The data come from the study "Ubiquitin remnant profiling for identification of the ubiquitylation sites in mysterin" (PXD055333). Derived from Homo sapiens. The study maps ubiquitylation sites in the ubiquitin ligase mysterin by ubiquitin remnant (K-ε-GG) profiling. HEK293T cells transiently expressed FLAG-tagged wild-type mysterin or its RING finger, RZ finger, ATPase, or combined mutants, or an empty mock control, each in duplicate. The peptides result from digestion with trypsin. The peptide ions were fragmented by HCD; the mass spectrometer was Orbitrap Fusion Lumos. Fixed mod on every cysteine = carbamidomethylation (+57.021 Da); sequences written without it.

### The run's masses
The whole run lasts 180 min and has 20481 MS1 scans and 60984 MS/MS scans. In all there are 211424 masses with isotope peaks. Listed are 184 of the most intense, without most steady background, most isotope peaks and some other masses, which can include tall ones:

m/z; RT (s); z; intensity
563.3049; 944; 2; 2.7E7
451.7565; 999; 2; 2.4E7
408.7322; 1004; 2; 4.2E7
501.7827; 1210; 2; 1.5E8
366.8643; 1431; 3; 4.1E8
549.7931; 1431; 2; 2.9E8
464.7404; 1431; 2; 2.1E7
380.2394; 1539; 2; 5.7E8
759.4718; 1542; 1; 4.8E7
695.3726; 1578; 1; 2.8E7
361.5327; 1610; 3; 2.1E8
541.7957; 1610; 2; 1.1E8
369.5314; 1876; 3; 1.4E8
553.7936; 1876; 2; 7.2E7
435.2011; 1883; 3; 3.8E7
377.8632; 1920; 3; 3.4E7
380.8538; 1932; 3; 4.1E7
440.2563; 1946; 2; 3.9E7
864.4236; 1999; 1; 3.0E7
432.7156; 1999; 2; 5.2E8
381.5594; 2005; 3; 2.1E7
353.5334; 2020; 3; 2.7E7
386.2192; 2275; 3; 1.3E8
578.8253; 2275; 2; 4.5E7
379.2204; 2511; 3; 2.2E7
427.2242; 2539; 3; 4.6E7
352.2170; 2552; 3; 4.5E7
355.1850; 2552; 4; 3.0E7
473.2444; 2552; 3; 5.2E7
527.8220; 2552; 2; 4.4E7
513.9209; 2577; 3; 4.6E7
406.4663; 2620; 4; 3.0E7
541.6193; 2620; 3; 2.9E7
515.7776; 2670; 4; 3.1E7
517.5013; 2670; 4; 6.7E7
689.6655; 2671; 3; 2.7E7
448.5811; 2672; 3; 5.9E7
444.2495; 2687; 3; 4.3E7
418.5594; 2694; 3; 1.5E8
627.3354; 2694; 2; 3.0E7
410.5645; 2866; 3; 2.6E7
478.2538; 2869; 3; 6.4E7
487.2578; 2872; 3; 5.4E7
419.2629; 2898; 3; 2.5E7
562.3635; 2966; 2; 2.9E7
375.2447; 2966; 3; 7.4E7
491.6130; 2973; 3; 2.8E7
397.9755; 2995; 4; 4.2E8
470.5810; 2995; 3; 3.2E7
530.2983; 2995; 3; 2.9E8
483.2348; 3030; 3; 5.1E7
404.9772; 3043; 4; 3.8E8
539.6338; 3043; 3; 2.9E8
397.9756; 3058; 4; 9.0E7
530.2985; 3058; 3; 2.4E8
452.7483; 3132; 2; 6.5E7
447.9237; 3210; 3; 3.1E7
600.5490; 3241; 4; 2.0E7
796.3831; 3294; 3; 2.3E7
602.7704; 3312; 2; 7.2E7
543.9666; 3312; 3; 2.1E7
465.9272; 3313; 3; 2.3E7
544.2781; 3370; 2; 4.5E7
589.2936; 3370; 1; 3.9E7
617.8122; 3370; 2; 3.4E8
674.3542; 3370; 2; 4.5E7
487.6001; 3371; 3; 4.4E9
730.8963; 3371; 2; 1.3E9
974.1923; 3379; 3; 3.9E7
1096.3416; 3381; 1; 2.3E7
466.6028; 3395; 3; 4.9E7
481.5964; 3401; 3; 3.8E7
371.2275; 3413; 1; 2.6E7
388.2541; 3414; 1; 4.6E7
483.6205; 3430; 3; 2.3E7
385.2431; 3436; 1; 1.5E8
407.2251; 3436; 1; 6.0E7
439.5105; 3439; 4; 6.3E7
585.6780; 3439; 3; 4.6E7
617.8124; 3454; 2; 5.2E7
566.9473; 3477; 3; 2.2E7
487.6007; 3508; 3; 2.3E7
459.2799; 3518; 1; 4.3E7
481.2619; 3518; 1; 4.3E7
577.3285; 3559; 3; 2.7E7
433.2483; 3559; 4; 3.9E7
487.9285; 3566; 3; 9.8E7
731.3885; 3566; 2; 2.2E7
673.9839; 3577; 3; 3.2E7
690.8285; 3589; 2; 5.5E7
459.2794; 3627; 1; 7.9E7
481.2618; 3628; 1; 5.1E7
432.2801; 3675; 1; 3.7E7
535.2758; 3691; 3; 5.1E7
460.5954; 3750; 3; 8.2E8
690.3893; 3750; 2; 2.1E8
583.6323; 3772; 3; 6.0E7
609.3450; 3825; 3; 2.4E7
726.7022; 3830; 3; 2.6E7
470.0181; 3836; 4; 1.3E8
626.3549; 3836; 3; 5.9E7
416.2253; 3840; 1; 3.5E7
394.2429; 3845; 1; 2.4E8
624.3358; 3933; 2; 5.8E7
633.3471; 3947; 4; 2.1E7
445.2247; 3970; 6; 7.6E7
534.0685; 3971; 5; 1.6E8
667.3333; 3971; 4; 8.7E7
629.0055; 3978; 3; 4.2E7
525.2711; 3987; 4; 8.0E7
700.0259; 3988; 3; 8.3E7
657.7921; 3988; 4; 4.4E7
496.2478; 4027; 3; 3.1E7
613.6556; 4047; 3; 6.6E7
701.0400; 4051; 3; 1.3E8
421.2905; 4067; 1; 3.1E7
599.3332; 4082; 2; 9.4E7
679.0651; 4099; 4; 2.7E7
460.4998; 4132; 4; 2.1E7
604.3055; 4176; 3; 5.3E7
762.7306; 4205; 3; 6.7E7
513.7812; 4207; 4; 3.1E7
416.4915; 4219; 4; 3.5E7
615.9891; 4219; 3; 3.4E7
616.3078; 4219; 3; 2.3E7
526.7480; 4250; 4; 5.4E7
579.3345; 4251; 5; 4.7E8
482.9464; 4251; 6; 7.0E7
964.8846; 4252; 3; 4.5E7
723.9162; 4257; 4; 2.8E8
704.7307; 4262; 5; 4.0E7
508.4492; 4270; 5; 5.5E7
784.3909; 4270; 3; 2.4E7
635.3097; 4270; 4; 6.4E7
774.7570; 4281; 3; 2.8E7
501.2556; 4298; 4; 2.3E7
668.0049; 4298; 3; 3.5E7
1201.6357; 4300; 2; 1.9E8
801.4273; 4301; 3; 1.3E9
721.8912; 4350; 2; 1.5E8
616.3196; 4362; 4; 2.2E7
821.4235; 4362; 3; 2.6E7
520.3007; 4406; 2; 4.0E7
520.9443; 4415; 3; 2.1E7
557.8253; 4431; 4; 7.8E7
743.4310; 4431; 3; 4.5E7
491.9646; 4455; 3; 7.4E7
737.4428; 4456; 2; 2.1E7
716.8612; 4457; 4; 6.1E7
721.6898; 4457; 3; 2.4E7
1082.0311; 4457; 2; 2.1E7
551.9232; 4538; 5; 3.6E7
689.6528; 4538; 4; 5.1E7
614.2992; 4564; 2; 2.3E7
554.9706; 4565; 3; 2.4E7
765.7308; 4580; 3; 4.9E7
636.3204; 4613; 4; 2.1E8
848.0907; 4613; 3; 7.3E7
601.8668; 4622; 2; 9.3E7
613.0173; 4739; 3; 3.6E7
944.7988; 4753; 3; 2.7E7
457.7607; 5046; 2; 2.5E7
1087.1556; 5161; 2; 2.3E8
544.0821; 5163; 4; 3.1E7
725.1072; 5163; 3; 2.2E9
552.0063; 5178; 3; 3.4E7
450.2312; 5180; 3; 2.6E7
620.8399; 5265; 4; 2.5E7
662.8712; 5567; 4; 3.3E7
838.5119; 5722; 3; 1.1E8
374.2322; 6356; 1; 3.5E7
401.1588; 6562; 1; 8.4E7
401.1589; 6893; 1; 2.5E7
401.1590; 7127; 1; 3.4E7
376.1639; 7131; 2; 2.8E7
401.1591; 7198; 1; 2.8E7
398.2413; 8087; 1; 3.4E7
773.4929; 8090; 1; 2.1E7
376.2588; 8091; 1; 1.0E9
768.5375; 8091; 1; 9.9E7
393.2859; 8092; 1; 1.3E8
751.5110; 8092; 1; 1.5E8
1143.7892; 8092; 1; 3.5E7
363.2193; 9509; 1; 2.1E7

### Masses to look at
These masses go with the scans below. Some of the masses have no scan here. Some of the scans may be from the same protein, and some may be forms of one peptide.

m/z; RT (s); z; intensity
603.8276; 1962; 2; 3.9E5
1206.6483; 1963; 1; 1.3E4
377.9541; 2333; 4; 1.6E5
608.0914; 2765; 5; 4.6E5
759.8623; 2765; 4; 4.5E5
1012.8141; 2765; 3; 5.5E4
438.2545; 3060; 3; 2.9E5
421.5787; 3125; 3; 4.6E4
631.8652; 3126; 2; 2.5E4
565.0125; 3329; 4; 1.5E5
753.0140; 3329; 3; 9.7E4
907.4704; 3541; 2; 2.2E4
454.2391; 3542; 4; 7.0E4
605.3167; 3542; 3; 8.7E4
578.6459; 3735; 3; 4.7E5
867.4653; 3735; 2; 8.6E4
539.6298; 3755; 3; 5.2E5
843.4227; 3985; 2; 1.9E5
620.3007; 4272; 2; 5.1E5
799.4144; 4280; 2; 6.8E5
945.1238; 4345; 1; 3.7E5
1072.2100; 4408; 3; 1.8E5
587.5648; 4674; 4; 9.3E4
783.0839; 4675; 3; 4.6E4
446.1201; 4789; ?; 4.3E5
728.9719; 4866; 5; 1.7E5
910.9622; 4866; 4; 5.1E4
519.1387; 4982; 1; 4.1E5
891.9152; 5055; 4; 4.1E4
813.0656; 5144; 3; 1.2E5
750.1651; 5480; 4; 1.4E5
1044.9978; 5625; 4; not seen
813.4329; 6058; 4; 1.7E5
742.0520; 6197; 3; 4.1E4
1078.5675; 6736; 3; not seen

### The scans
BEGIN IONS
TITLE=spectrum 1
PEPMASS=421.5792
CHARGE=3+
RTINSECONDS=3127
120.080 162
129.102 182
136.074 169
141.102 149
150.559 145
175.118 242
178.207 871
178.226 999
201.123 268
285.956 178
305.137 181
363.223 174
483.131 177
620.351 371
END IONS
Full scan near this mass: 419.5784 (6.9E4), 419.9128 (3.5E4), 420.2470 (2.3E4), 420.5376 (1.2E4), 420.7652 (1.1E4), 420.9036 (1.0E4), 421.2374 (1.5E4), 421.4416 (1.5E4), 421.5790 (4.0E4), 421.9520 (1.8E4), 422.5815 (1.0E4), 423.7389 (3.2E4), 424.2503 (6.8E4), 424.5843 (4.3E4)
Likeliest peptide: VTVTK[+114.0429]LGQFR [90%]
Protein: DNA repair protein XRCC1 (XRCC1, P18887)
Peak labels:
120.080 → F immonium
175.118 → y1
201.123 → b2
620.351 → y5

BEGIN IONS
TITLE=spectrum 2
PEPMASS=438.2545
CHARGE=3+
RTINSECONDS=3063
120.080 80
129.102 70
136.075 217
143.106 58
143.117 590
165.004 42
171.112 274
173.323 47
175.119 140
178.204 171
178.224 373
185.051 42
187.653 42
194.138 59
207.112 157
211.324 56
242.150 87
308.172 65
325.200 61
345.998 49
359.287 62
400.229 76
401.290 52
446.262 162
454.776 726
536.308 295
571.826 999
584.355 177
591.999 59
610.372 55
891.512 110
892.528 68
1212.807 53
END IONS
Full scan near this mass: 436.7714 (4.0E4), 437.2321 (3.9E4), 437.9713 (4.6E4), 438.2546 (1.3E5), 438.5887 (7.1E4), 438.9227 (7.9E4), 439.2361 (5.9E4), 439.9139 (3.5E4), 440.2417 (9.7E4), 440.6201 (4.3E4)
Likeliest peptide: GLAYPARPAQLR [90%]
Protein: LEM domain-containing protein 2 (LEMD2, Q8NC56)
Peak labels:
136.075 → Y immonium
143.117 → a2
171.112 → b2
175.119 → y1
242.150 → b3
325.200 → internal PAR
446.262 → y8-NH3 2+
454.776 → y8 2+
536.308 → y9 2+
571.826 → y10 2+
584.355 → y5
891.512 → y8-NH3

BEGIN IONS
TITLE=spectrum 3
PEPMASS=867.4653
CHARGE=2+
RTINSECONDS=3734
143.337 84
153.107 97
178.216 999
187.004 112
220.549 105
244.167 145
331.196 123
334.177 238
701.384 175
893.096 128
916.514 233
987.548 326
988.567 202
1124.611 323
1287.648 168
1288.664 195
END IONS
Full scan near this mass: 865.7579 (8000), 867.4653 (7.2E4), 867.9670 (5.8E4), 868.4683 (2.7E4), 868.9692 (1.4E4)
Likeliest peptide: YGLIYHASLVGQTSPK [90%]
Protein: Nucleolar protein 58 (NOP58, Q9Y2X3)
Peak labels:
244.167 → y2
331.196 → y3
334.177 → b3
916.514 → y9
987.548 → y10
1124.611 → y11

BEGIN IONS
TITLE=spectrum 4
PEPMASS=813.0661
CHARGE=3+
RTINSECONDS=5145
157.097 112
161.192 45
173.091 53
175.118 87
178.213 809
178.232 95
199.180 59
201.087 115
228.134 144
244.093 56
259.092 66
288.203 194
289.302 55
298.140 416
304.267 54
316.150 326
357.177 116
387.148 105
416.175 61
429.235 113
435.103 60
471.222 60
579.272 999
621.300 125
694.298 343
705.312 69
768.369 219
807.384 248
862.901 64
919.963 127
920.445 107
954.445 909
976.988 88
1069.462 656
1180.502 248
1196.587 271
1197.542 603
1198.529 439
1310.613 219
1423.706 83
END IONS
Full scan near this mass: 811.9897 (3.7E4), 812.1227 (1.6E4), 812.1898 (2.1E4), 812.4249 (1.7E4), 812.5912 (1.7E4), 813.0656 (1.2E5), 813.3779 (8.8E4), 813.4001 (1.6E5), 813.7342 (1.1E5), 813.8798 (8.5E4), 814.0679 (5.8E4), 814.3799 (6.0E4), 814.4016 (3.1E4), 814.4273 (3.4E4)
Likeliest peptide: VGAEELTADQNLK[+114.0429]FIDPFCR [99%]
Protein: Ribosomal RNA processing protein 1 homolog A (RRP1, P56182)
Peak labels:
157.097 → b2
175.118 → y1
228.134 → b3
357.177 → b4
387.148 → internal GAEE
416.175 → internal TADQ
471.222 → internal DQNL
579.272 → y4
694.298 → y5
807.384 → y6
919.963 → y14 2+
954.445 → y7
1196.587 → y8
1423.706 → y10

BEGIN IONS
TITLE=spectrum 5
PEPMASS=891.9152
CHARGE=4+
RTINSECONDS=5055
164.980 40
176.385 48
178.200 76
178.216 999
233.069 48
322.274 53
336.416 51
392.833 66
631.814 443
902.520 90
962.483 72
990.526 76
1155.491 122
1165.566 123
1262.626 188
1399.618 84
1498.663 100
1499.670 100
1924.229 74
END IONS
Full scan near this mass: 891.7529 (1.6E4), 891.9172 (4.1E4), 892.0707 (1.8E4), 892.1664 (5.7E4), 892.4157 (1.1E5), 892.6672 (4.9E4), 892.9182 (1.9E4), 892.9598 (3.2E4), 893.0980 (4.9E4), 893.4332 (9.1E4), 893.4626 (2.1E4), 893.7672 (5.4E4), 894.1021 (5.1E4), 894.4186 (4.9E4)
Likeliest peptide: SSEHINEGETAMLVCK[+114.0429]SESVPPVTDWAWYK [60%]
Protein: Basigin (BSG, P35613), if the peptide is right
Peak labels:
631.814 → y10 2+
1155.491 → b11
1165.566 → y9
1262.626 → y10
1399.618 → b13
1498.663 → b14
1499.670 → b26 2+

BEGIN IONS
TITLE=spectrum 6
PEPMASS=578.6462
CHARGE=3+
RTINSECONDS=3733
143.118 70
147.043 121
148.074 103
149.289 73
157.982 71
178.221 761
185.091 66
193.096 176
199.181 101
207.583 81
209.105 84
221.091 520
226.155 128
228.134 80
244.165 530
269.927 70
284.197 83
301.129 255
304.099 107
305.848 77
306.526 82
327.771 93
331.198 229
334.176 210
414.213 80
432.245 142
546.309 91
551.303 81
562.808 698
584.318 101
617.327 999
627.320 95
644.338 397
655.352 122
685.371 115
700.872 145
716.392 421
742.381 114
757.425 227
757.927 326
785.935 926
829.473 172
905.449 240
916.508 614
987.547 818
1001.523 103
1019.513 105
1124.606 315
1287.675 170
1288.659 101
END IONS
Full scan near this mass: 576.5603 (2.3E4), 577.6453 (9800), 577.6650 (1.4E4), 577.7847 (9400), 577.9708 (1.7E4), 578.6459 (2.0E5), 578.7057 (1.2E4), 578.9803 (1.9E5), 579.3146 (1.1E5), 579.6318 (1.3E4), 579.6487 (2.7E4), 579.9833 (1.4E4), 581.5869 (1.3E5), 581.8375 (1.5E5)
Same neutral mass as scan 3, in a different charge state and at about the same time. The peaks in common include that scan's b3, y2, y3, y9, y10 and y11.
Likeliest peptide: YGLIYHASLVGQTSPK [99%]
Protein: Nucleolar protein 58 (NOP58, Q9Y2X3)
Peak labels:
185.091 → internal SP
193.096 → a2
209.105 → internal HA
221.091 → b2
226.155 → y2-H2O
244.165 → y2
284.197 → internal GLI
301.129 → internal YH
331.198 → y3
334.176 → b3
414.213 → internal IYH
432.245 → y4
562.808 → y11 2+
617.327 → y6
644.338 → y12 2+
700.872 → y13 2+
716.392 → y7
757.425 → y14 2+
757.927 → y14 2+ isotope
785.935 → y15 2+
829.473 → y8
905.449 → b8
916.508 → y9
987.547 → y10
1124.606 → y11
1287.675 → y12

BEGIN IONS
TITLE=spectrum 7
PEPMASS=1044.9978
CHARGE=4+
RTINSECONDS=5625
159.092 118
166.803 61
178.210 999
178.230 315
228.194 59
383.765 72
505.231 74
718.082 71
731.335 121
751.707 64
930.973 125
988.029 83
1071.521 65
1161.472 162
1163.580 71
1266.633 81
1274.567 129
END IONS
Likeliest peptide: FLK[+114.0429]GMGYSTHAAQQILLSNPQMWWLNDSNPETDNR [60%]
Protein: a variant or close relative of NEDD8 ultimate buster 1 (NUB1, Q9Y5A7), if the peptide is right
Peak labels:
159.092 → W immonium
505.231 → y4
731.335 → y6
930.973 → b16 2+
1161.472 → y10
1274.567 → y11

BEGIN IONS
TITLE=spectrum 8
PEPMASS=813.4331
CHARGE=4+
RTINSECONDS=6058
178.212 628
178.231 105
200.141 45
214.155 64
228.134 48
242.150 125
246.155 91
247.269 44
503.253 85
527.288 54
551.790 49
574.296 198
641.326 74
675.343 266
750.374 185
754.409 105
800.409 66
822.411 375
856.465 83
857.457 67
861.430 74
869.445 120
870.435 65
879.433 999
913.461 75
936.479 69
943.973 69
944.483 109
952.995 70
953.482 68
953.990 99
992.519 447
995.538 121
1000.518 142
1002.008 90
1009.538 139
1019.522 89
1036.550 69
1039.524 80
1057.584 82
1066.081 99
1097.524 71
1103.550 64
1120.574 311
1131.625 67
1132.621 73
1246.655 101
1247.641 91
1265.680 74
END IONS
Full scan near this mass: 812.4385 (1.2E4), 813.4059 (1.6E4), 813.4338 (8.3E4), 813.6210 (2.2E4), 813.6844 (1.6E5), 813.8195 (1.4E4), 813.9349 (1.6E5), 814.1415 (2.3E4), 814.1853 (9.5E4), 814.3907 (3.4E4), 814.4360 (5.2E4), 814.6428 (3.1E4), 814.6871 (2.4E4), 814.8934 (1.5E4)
Likeliest peptide: QLFK[+114.0429]ELYIDPSKVDNLLQLGFTAQEAR [90%]
Protein: NEDD8 ultimate buster 1 (NUB1, Q9Y5A7)
Peak labels:
200.141 → internal NL-CO
214.155 → a2
228.134 → internal NL
242.150 → b2
246.155 → y2
503.253 → y4
551.790 → y10-H2O 2+
574.296 → y5
641.326 → internal PSKVDN
675.343 → y6
822.411 → y7
856.465 → b6-NH3
861.430 → y8-H2O
879.433 → y8
944.483 → b15-NH3 2+
952.995 → b15 2+
992.519 → y9
1000.518 → b16-H2O 2+
1009.538 → b16 2+
1019.522 → b7-NH3
1036.550 → b7
1066.081 → b17 2+
1103.550 → y10-NH3
1120.574 → y10
1131.625 → b8-H2O
1132.621 → b8-H2O isotope
1246.655 → b9-H2O
1247.641 → b9-NH3

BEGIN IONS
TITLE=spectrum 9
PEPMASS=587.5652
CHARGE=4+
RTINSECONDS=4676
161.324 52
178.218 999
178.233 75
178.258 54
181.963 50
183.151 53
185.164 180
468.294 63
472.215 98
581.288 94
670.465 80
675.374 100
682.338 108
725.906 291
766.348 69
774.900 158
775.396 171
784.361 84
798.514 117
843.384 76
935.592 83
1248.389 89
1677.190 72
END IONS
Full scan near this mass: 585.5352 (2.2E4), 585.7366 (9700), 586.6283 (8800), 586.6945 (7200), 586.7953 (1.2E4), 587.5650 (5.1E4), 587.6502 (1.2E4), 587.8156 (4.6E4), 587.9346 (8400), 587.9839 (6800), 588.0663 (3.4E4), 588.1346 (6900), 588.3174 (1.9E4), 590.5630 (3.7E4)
Likeliest peptide: K[+114.0429]NDPQSITADDLHQLLVVAR [90%]
Protein: Mini-chromosome maintenance complex-binding protein (MCMBP, Q9BTE3)
Peak labels:
468.294 → y8 2+
472.215 → b3
670.465 → y6
675.374 → y12 2+
725.906 → y13 2+
766.348 → b6-H2O
784.361 → b6
798.514 → y7
935.592 → y8

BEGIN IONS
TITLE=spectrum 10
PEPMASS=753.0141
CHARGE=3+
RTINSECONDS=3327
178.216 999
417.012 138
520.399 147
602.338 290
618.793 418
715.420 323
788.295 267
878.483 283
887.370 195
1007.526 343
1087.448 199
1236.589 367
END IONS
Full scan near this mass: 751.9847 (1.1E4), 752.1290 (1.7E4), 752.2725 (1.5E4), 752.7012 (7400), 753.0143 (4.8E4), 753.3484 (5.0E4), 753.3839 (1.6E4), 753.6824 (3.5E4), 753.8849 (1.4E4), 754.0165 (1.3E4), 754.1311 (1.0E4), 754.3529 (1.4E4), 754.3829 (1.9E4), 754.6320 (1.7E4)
Likeliest peptide: NYHSGNDVEAYEYLNK[+114.0429]AR [90%]
Protein: NEDD8 ultimate buster 1 (NUB1, Q9Y5A7)
Peak labels:
602.338 → y4
715.420 → y5
788.295 → b7
878.483 → y6
887.370 → b8
1007.526 → y7
1087.448 → b10

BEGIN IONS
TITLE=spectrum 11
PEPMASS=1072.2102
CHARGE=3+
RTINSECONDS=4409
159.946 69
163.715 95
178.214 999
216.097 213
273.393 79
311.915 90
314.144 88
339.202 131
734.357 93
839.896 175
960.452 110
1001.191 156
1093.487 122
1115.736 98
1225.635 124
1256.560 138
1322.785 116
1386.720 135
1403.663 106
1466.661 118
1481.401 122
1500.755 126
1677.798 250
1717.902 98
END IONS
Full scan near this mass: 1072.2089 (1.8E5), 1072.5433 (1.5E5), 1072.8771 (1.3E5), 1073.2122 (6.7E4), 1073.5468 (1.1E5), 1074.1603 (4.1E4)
Likeliest peptide: SQPLQNVSTVLQK[+114.0429]PNPLYNQNTDM[+15.9949]VQK [60%]
Protein: Isoform 2 of Clathrin interactor 1 (CLINT1, Q14677-2), if the peptide is right
Peak labels:
216.097 → b2
339.202 → internal QPL
960.452 → y15 2+
1093.487 → y9
1256.560 → y10
1677.798 → y14

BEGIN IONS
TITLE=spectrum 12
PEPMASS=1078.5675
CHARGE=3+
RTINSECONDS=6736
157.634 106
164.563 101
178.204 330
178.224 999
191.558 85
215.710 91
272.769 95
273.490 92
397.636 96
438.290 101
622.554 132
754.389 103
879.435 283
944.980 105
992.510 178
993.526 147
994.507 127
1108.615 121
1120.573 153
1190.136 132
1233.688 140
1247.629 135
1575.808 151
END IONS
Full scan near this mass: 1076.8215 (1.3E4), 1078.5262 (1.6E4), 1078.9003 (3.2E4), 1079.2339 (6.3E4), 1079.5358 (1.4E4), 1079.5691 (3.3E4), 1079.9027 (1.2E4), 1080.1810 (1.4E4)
Likeliest peptide: [-17.0265]-QLFK[+114.0429]ELYIDPSKVDNLLQLGFTAQEAR [45%]; or [-17.0265]-QLFKELYIDPSK[+114.0429]VDNLLQLGFTAQEAR [10%]
Protein: NEDD8 ultimate buster 1 (NUB1, Q9Y5A7), if the peptide is right
Peak labels for the first candidate:
879.435 → y8
992.510 → y9
1120.573 → y10
1247.629 → b9
1575.808 → y14

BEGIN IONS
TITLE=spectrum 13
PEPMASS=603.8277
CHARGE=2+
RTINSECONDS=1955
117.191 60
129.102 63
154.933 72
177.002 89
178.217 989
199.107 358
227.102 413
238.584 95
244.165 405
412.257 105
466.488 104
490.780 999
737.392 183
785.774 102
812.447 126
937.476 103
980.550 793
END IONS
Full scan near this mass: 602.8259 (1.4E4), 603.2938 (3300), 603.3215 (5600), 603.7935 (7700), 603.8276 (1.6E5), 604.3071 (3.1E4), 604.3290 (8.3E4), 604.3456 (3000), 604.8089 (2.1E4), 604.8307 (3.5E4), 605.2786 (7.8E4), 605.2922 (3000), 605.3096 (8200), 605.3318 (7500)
Likeliest peptide: PEPAK[+114.0429]SAPAPK [90%]
Protein: Histone H2B type 1-C/E/F/G/I (H2BC4, P62807) (or a close relative)
Peak labels:
129.102 → y1-H2O
199.107 → a2
227.102 → b2
244.165 → y2
412.257 → y4
490.780 → y9 2+
812.447 → y7
980.550 → y9

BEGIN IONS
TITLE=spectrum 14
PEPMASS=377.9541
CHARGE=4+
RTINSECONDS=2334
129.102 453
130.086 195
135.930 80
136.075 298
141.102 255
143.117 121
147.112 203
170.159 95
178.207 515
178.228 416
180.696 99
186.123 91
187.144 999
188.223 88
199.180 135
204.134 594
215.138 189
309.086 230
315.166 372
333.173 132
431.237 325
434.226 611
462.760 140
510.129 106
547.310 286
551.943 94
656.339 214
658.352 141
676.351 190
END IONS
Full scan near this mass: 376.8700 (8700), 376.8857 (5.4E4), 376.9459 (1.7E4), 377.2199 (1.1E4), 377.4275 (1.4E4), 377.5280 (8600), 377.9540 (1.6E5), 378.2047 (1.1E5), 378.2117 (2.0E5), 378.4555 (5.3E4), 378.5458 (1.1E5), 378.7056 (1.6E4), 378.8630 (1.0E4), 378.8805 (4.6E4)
Likeliest peptide: unidentified

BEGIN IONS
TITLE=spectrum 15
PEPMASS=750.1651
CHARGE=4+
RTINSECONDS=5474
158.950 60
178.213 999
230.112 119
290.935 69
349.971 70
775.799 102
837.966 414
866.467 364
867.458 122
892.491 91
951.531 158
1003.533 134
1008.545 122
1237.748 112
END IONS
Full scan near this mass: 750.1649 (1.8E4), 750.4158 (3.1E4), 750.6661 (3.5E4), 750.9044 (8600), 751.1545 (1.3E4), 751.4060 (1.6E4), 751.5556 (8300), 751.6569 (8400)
Likeliest peptide: TQIAPGSQTVLGIGPGPADLIDK[+114.0429]VTGHLK [45%]; or TQIAPGSQTVLGIGPGPADLIDKVTGHLK[+114.0429] [10%]
Protein: Peptidyl-tRNA hydrolase 2, mitochondrial (PTRH2, Q9Y3E5), if the peptide is right
Peak labels for the first candidate:
230.112 → b2
837.966 → y15 2+
866.467 → y16 2+
951.531 → y18 2+
1237.748 → y10

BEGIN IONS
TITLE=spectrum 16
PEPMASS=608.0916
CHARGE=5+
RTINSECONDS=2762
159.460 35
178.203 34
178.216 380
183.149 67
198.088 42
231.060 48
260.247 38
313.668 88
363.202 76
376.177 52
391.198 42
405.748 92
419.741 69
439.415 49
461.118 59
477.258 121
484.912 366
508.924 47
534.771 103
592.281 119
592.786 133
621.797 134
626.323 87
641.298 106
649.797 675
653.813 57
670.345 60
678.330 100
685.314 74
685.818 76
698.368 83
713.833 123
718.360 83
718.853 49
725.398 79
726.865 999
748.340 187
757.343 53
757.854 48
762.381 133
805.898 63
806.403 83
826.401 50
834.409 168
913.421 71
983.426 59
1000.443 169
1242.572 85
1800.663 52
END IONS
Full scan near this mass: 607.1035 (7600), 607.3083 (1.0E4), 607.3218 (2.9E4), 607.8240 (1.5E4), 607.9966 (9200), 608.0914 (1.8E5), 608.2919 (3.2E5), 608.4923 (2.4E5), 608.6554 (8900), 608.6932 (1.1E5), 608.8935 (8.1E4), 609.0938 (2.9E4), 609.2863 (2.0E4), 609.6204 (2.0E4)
Likeliest peptide: RKPEDVLDDDDAGSAPLK[+114.0429]SSGQHQNDK [99%]
Protein: Basigin (BSG, P35613)
Peak labels:
231.060 → internal DD
313.668 → b5 2+
363.202 → b6 2+
376.177 → y3
419.741 → b7 2+
461.118 → internal DDDD
477.258 → b8 2+
484.912 → y12 3+
534.771 → b9 2+
592.281 → b10 2+
592.786 → b10 2+ isotope
621.797 → y10 2+
626.323 → b5
641.298 → y5
649.797 → b11 2+
678.330 → y11 2+
685.314 → b12 2+
685.818 → b12 2+ isotope
713.833 → b13 2+
718.360 → y12-NH3 2+
725.398 → b6
726.865 → y12 2+
748.340 → b14-H2O 2+
757.343 → b14 2+
762.381 → y13 2+
805.898 → y14 2+
806.403 → y14 2+ isotope
834.409 → y15 2+
913.421 → y8
983.426 → y9-NH3
1000.443 → y9
1242.572 → y10

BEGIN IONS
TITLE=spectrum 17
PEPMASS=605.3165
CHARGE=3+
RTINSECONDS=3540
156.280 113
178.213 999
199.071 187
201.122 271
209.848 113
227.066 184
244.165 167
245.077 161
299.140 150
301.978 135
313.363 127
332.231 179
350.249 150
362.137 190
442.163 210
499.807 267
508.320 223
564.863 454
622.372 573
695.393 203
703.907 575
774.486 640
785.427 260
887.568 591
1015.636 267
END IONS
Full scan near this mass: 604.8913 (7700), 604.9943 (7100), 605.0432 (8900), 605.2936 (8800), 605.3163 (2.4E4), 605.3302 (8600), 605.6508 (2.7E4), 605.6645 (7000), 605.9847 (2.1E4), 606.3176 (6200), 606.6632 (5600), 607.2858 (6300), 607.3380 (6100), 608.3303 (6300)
Likeliest peptide: EDYYDIQLSIK[+114.0429]GKK [70%]; or EDYYDIQLSIKGKK[+114.0429] [20%]; or EDYYDIQLSIKGK[+114.0429]K [5%]
Protein: Ubiquitin carboxyl-terminal hydrolase 7 (USP7, Q93009)
Peak labels for the first candidate:
201.122 → internal LS
227.066 → b2-H2O
245.077 → b2
332.231 → y3
442.163 → internal DYY
499.807 → y8-NH3 2+
508.320 → y8 2+
564.863 → y9 2+
622.372 → y10 2+
695.393 → y11-NH3 2+
703.907 → y11 2+
774.486 → y6
785.427 → y12 2+
887.568 → y7
1015.636 → y8

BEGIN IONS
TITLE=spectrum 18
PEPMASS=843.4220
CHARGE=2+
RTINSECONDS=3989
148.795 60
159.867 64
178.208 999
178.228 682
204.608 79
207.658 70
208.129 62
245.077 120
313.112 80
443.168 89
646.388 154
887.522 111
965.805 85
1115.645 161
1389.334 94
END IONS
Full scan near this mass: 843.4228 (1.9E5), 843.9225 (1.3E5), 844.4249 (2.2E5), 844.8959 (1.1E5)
Likeliest peptide: EDYYDIQLSIK[+114.0429]GK [85%]; or EDYYDIQLSIKGK[+114.0429] [5%]
Protein: Ubiquitin carboxyl-terminal hydrolase 7 (USP7, Q93009)
Peak labels for the first candidate:
245.077 → b2
646.388 → y5
887.522 → y7
1115.645 → y9

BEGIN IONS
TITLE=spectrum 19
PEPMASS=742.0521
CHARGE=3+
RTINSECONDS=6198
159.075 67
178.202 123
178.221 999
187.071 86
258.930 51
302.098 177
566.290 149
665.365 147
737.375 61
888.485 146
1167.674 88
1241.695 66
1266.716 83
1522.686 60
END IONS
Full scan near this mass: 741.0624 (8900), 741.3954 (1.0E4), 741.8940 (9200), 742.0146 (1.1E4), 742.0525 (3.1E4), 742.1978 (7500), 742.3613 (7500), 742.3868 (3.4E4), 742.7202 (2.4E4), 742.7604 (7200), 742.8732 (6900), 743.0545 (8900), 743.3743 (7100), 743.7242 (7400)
Likeliest peptide: GEDFPANNIVK[+114.0429]FLVGFTNK [90%]
Protein: Translocon-associated protein subunit alpha (SSR1, P43307)
Peak labels:
159.075 → a2
187.071 → b2
302.098 → b3
566.290 → y5
665.365 → y6
888.485 → y15 2+
1167.674 → y9
1266.716 → y10

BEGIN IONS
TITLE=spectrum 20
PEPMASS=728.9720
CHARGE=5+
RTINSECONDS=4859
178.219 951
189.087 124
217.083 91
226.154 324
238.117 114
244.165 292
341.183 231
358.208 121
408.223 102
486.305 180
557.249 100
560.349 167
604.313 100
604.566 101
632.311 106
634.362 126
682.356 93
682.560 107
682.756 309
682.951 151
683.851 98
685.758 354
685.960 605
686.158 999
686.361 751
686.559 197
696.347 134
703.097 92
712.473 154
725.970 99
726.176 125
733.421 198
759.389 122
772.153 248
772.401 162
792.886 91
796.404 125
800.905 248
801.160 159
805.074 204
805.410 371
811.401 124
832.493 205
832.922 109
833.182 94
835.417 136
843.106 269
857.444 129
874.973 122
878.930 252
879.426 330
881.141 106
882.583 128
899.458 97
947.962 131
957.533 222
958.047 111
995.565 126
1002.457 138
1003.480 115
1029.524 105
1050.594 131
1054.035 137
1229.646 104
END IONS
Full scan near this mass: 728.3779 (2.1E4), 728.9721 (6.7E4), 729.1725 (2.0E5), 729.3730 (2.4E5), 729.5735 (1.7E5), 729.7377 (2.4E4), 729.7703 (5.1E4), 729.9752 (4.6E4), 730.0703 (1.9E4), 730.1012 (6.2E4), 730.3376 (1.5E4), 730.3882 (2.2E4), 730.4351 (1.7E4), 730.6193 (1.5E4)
Likeliest peptide: TDPKDPANYILHAVLVHSGDNHGGHYVVYLNPK [90%]
Protein: Ubiquitin carboxyl-terminal hydrolase 7 (USP7, Q93009)
Peak labels:
189.087 → a2
217.083 → b2
226.154 → y2-H2O
244.165 → y2
341.183 → y3-NH3
358.208 → y3
557.249 → b5
634.362 → y5
683.851 → y12-NH3 2+
685.758 → y31 5+
685.960 → y31 5+ isotope
686.158 → y31 5+ 2nd isotope
686.361 → y31 5+ 3rd isotope
733.421 → y6
759.389 → y21 3+
805.074 → y22 3+
805.410 → y22 3+ isotope
832.493 → y7
835.417 → y15 2+
878.930 → y16 2+
879.426 → y16 2+ isotope
995.565 → y8
1002.457 → b9
1229.646 → y11-NH3

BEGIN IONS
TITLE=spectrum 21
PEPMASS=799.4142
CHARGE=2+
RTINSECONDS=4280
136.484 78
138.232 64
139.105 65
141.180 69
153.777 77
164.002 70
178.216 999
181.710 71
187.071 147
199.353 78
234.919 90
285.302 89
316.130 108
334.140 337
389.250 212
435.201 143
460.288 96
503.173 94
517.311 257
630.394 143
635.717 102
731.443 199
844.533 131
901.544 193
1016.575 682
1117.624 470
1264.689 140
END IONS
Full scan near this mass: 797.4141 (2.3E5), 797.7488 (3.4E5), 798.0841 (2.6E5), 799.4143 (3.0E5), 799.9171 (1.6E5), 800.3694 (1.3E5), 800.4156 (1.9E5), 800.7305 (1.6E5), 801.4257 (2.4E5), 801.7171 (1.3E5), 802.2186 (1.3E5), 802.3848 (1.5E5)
Likeliest peptide: LFKQEKK[+114.0429]M[+15.9949]QCK [55%]; or LFKQEK[+114.0429]KM[+15.9949]QCK [25%]
Protein: Interleukin-1 receptor-associated kinase 3 (IRAK3, Q9Y616)
Peak labels for the first candidate:
389.250 → b3
435.201 → y3
517.311 → b4
1016.575 → b7

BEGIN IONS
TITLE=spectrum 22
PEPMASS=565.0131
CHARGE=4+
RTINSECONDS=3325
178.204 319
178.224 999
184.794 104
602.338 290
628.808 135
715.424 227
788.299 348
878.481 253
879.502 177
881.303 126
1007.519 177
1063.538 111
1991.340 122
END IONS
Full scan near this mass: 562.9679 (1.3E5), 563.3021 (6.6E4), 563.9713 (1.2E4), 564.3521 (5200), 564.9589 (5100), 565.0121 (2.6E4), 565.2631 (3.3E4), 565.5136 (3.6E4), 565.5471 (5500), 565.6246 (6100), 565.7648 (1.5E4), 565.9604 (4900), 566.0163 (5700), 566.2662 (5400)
The same neutral mass as scan 10, at another charge and at about the same time. Recurring here: that scan's b7, y4, y5, y6 and y7.
Likeliest peptide: NYHSGNDVEAYEYLNK[+114.0429]AR [90%]
Protein: NEDD8 ultimate buster 1 (NUB1, Q9Y5A7)
Peak labels:
602.338 → y4
715.424 → y5
788.299 → b7
878.481 → y6
1007.519 → y7

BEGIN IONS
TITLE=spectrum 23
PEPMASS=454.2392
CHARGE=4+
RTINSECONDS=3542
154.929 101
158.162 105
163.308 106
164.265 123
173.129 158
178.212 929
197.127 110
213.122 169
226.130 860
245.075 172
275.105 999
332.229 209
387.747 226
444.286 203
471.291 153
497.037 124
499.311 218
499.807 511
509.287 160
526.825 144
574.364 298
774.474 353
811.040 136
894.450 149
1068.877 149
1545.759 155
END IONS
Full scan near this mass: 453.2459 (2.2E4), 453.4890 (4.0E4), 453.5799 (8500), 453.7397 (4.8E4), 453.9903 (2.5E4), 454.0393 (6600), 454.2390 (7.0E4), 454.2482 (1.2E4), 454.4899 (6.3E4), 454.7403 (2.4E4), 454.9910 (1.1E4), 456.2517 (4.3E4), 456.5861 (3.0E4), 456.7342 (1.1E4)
Likeliest peptide: EDYYDIQLSIK[+114.0429]GKK [85%]; or EDYYDIQLSIKGK[+114.0429]K [5%]
Protein: Ubiquitin carboxyl-terminal hydrolase 7 (USP7, Q93009)
Peak labels for the first candidate:
245.075 → b2
332.229 → y3
387.747 → y6 2+
444.286 → y7 2+
499.311 → y8-H2O 2+
499.807 → y8-NH3 2+
574.364 → y4
774.474 → y6

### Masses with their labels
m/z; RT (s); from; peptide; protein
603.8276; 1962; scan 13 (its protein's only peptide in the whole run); PEPAK[+114.0429]SAPAPK; H2BC4 (or a close relative) (rests on one peptide)
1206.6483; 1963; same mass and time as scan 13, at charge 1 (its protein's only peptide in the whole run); PEPAK[+114.0429]SAPAPK; H2BC4 (or a close relative) (rests on one peptide)
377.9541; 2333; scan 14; unknown; -
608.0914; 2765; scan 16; RKPEDVLDDDDAGSAPLK[+114.0429]SSGQHQNDK; BSG
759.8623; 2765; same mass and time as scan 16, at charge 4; RKPEDVLDDDDAGSAPLK[+114.0429]SSGQHQNDK; BSG
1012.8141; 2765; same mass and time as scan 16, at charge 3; RKPEDVLDDDDAGSAPLK[+114.0429]SSGQHQNDK; BSG
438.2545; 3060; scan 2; GLAYPARPAQLR; LEMD2
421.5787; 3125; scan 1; VTVTK[+114.0429]LGQFR; XRCC1
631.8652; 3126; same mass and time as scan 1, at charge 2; VTVTK[+114.0429]LGQFR; XRCC1
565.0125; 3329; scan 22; NYHSGNDVEAYEYLNK[+114.0429]AR; NUB1
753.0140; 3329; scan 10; NYHSGNDVEAYEYLNK[+114.0429]AR; NUB1
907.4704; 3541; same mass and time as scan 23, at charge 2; EDYYDIQLSIK[+114.0429]GKK (site uncertain); USP7
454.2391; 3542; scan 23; EDYYDIQLSIK[+114.0429]GKK (site uncertain); USP7
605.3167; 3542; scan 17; EDYYDIQLSIK[+114.0429]GKK (site uncertain); USP7
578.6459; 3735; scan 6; YGLIYHASLVGQTSPK; NOP58
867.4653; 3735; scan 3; YGLIYHASLVGQTSPK; NOP58
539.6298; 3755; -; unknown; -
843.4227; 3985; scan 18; EDYYDIQLSIK[+114.0429]GK (site uncertain); USP7
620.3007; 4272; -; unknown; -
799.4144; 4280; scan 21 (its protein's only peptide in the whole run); LFKQEKK[+114.0429]M[+15.9949]QCK (site uncertain); IRAK3 (rests on one peptide)
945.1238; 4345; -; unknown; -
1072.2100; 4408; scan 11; SQPLQNVSTVLQK[+114.0429]PNPLYNQNTDM[+15.9949]VQK (uncertain); CLINT1, if the peptide is right
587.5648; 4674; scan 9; K[+114.0429]NDPQSITADDLHQLLVVAR; MCMBP
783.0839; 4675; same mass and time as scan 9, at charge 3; K[+114.0429]NDPQSITADDLHQLLVVAR; MCMBP
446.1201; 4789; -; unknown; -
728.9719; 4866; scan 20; TDPKDPANYILHAVLVHSGDNHGGHYVVYLNPK; USP7
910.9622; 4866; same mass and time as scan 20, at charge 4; TDPKDPANYILHAVLVHSGDNHGGHYVVYLNPK; USP7
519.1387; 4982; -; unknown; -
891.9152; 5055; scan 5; SSEHINEGETAMLVCK[+114.0429]SESVPPVTDWAWYK (uncertain); BSG, if the peptide is right
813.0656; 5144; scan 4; VGAEELTADQNLK[+114.0429]FIDPFCR; RRP1
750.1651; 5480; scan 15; TQIAPGSQTVLGIGPGPADLIDK[+114.0429]VTGHLK (only a guess); PTRH2, if the peptide is right
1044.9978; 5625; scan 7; FLK[+114.0429]GMGYSTHAAQQILLSNPQMWWLNDSNPETDNR (uncertain); a variant or close relative of NUB1, if the peptide is right
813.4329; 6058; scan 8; QLFK[+114.0429]ELYIDPSKVDNLLQLGFTAQEAR; NUB1
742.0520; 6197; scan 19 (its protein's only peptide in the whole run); GEDFPANNIVK[+114.0429]FLVGFTNK; SSR1 (rests on one peptide)
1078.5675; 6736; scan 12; [-17.0265]-QLFK[+114.0429]ELYIDPSKVDNLLQLGFTAQEAR (only a guess); NUB1, if the peptide is right

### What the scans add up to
- Scans 8, 10 and 22: 2 peptides of NEDD8 ultimate buster 1 (NUB1, Q9Y5A7). These scans cover residues 350-394 of its 615 residues. Scans 7 and 12 may belong here too.
- Scans 17, 18, 20 and 23: 3 peptides of Ubiquitin carboxyl-terminal hydrolase 7 (USP7, Q93009). These scans cover residues 345-358 and 440-472 of its 1102 residues.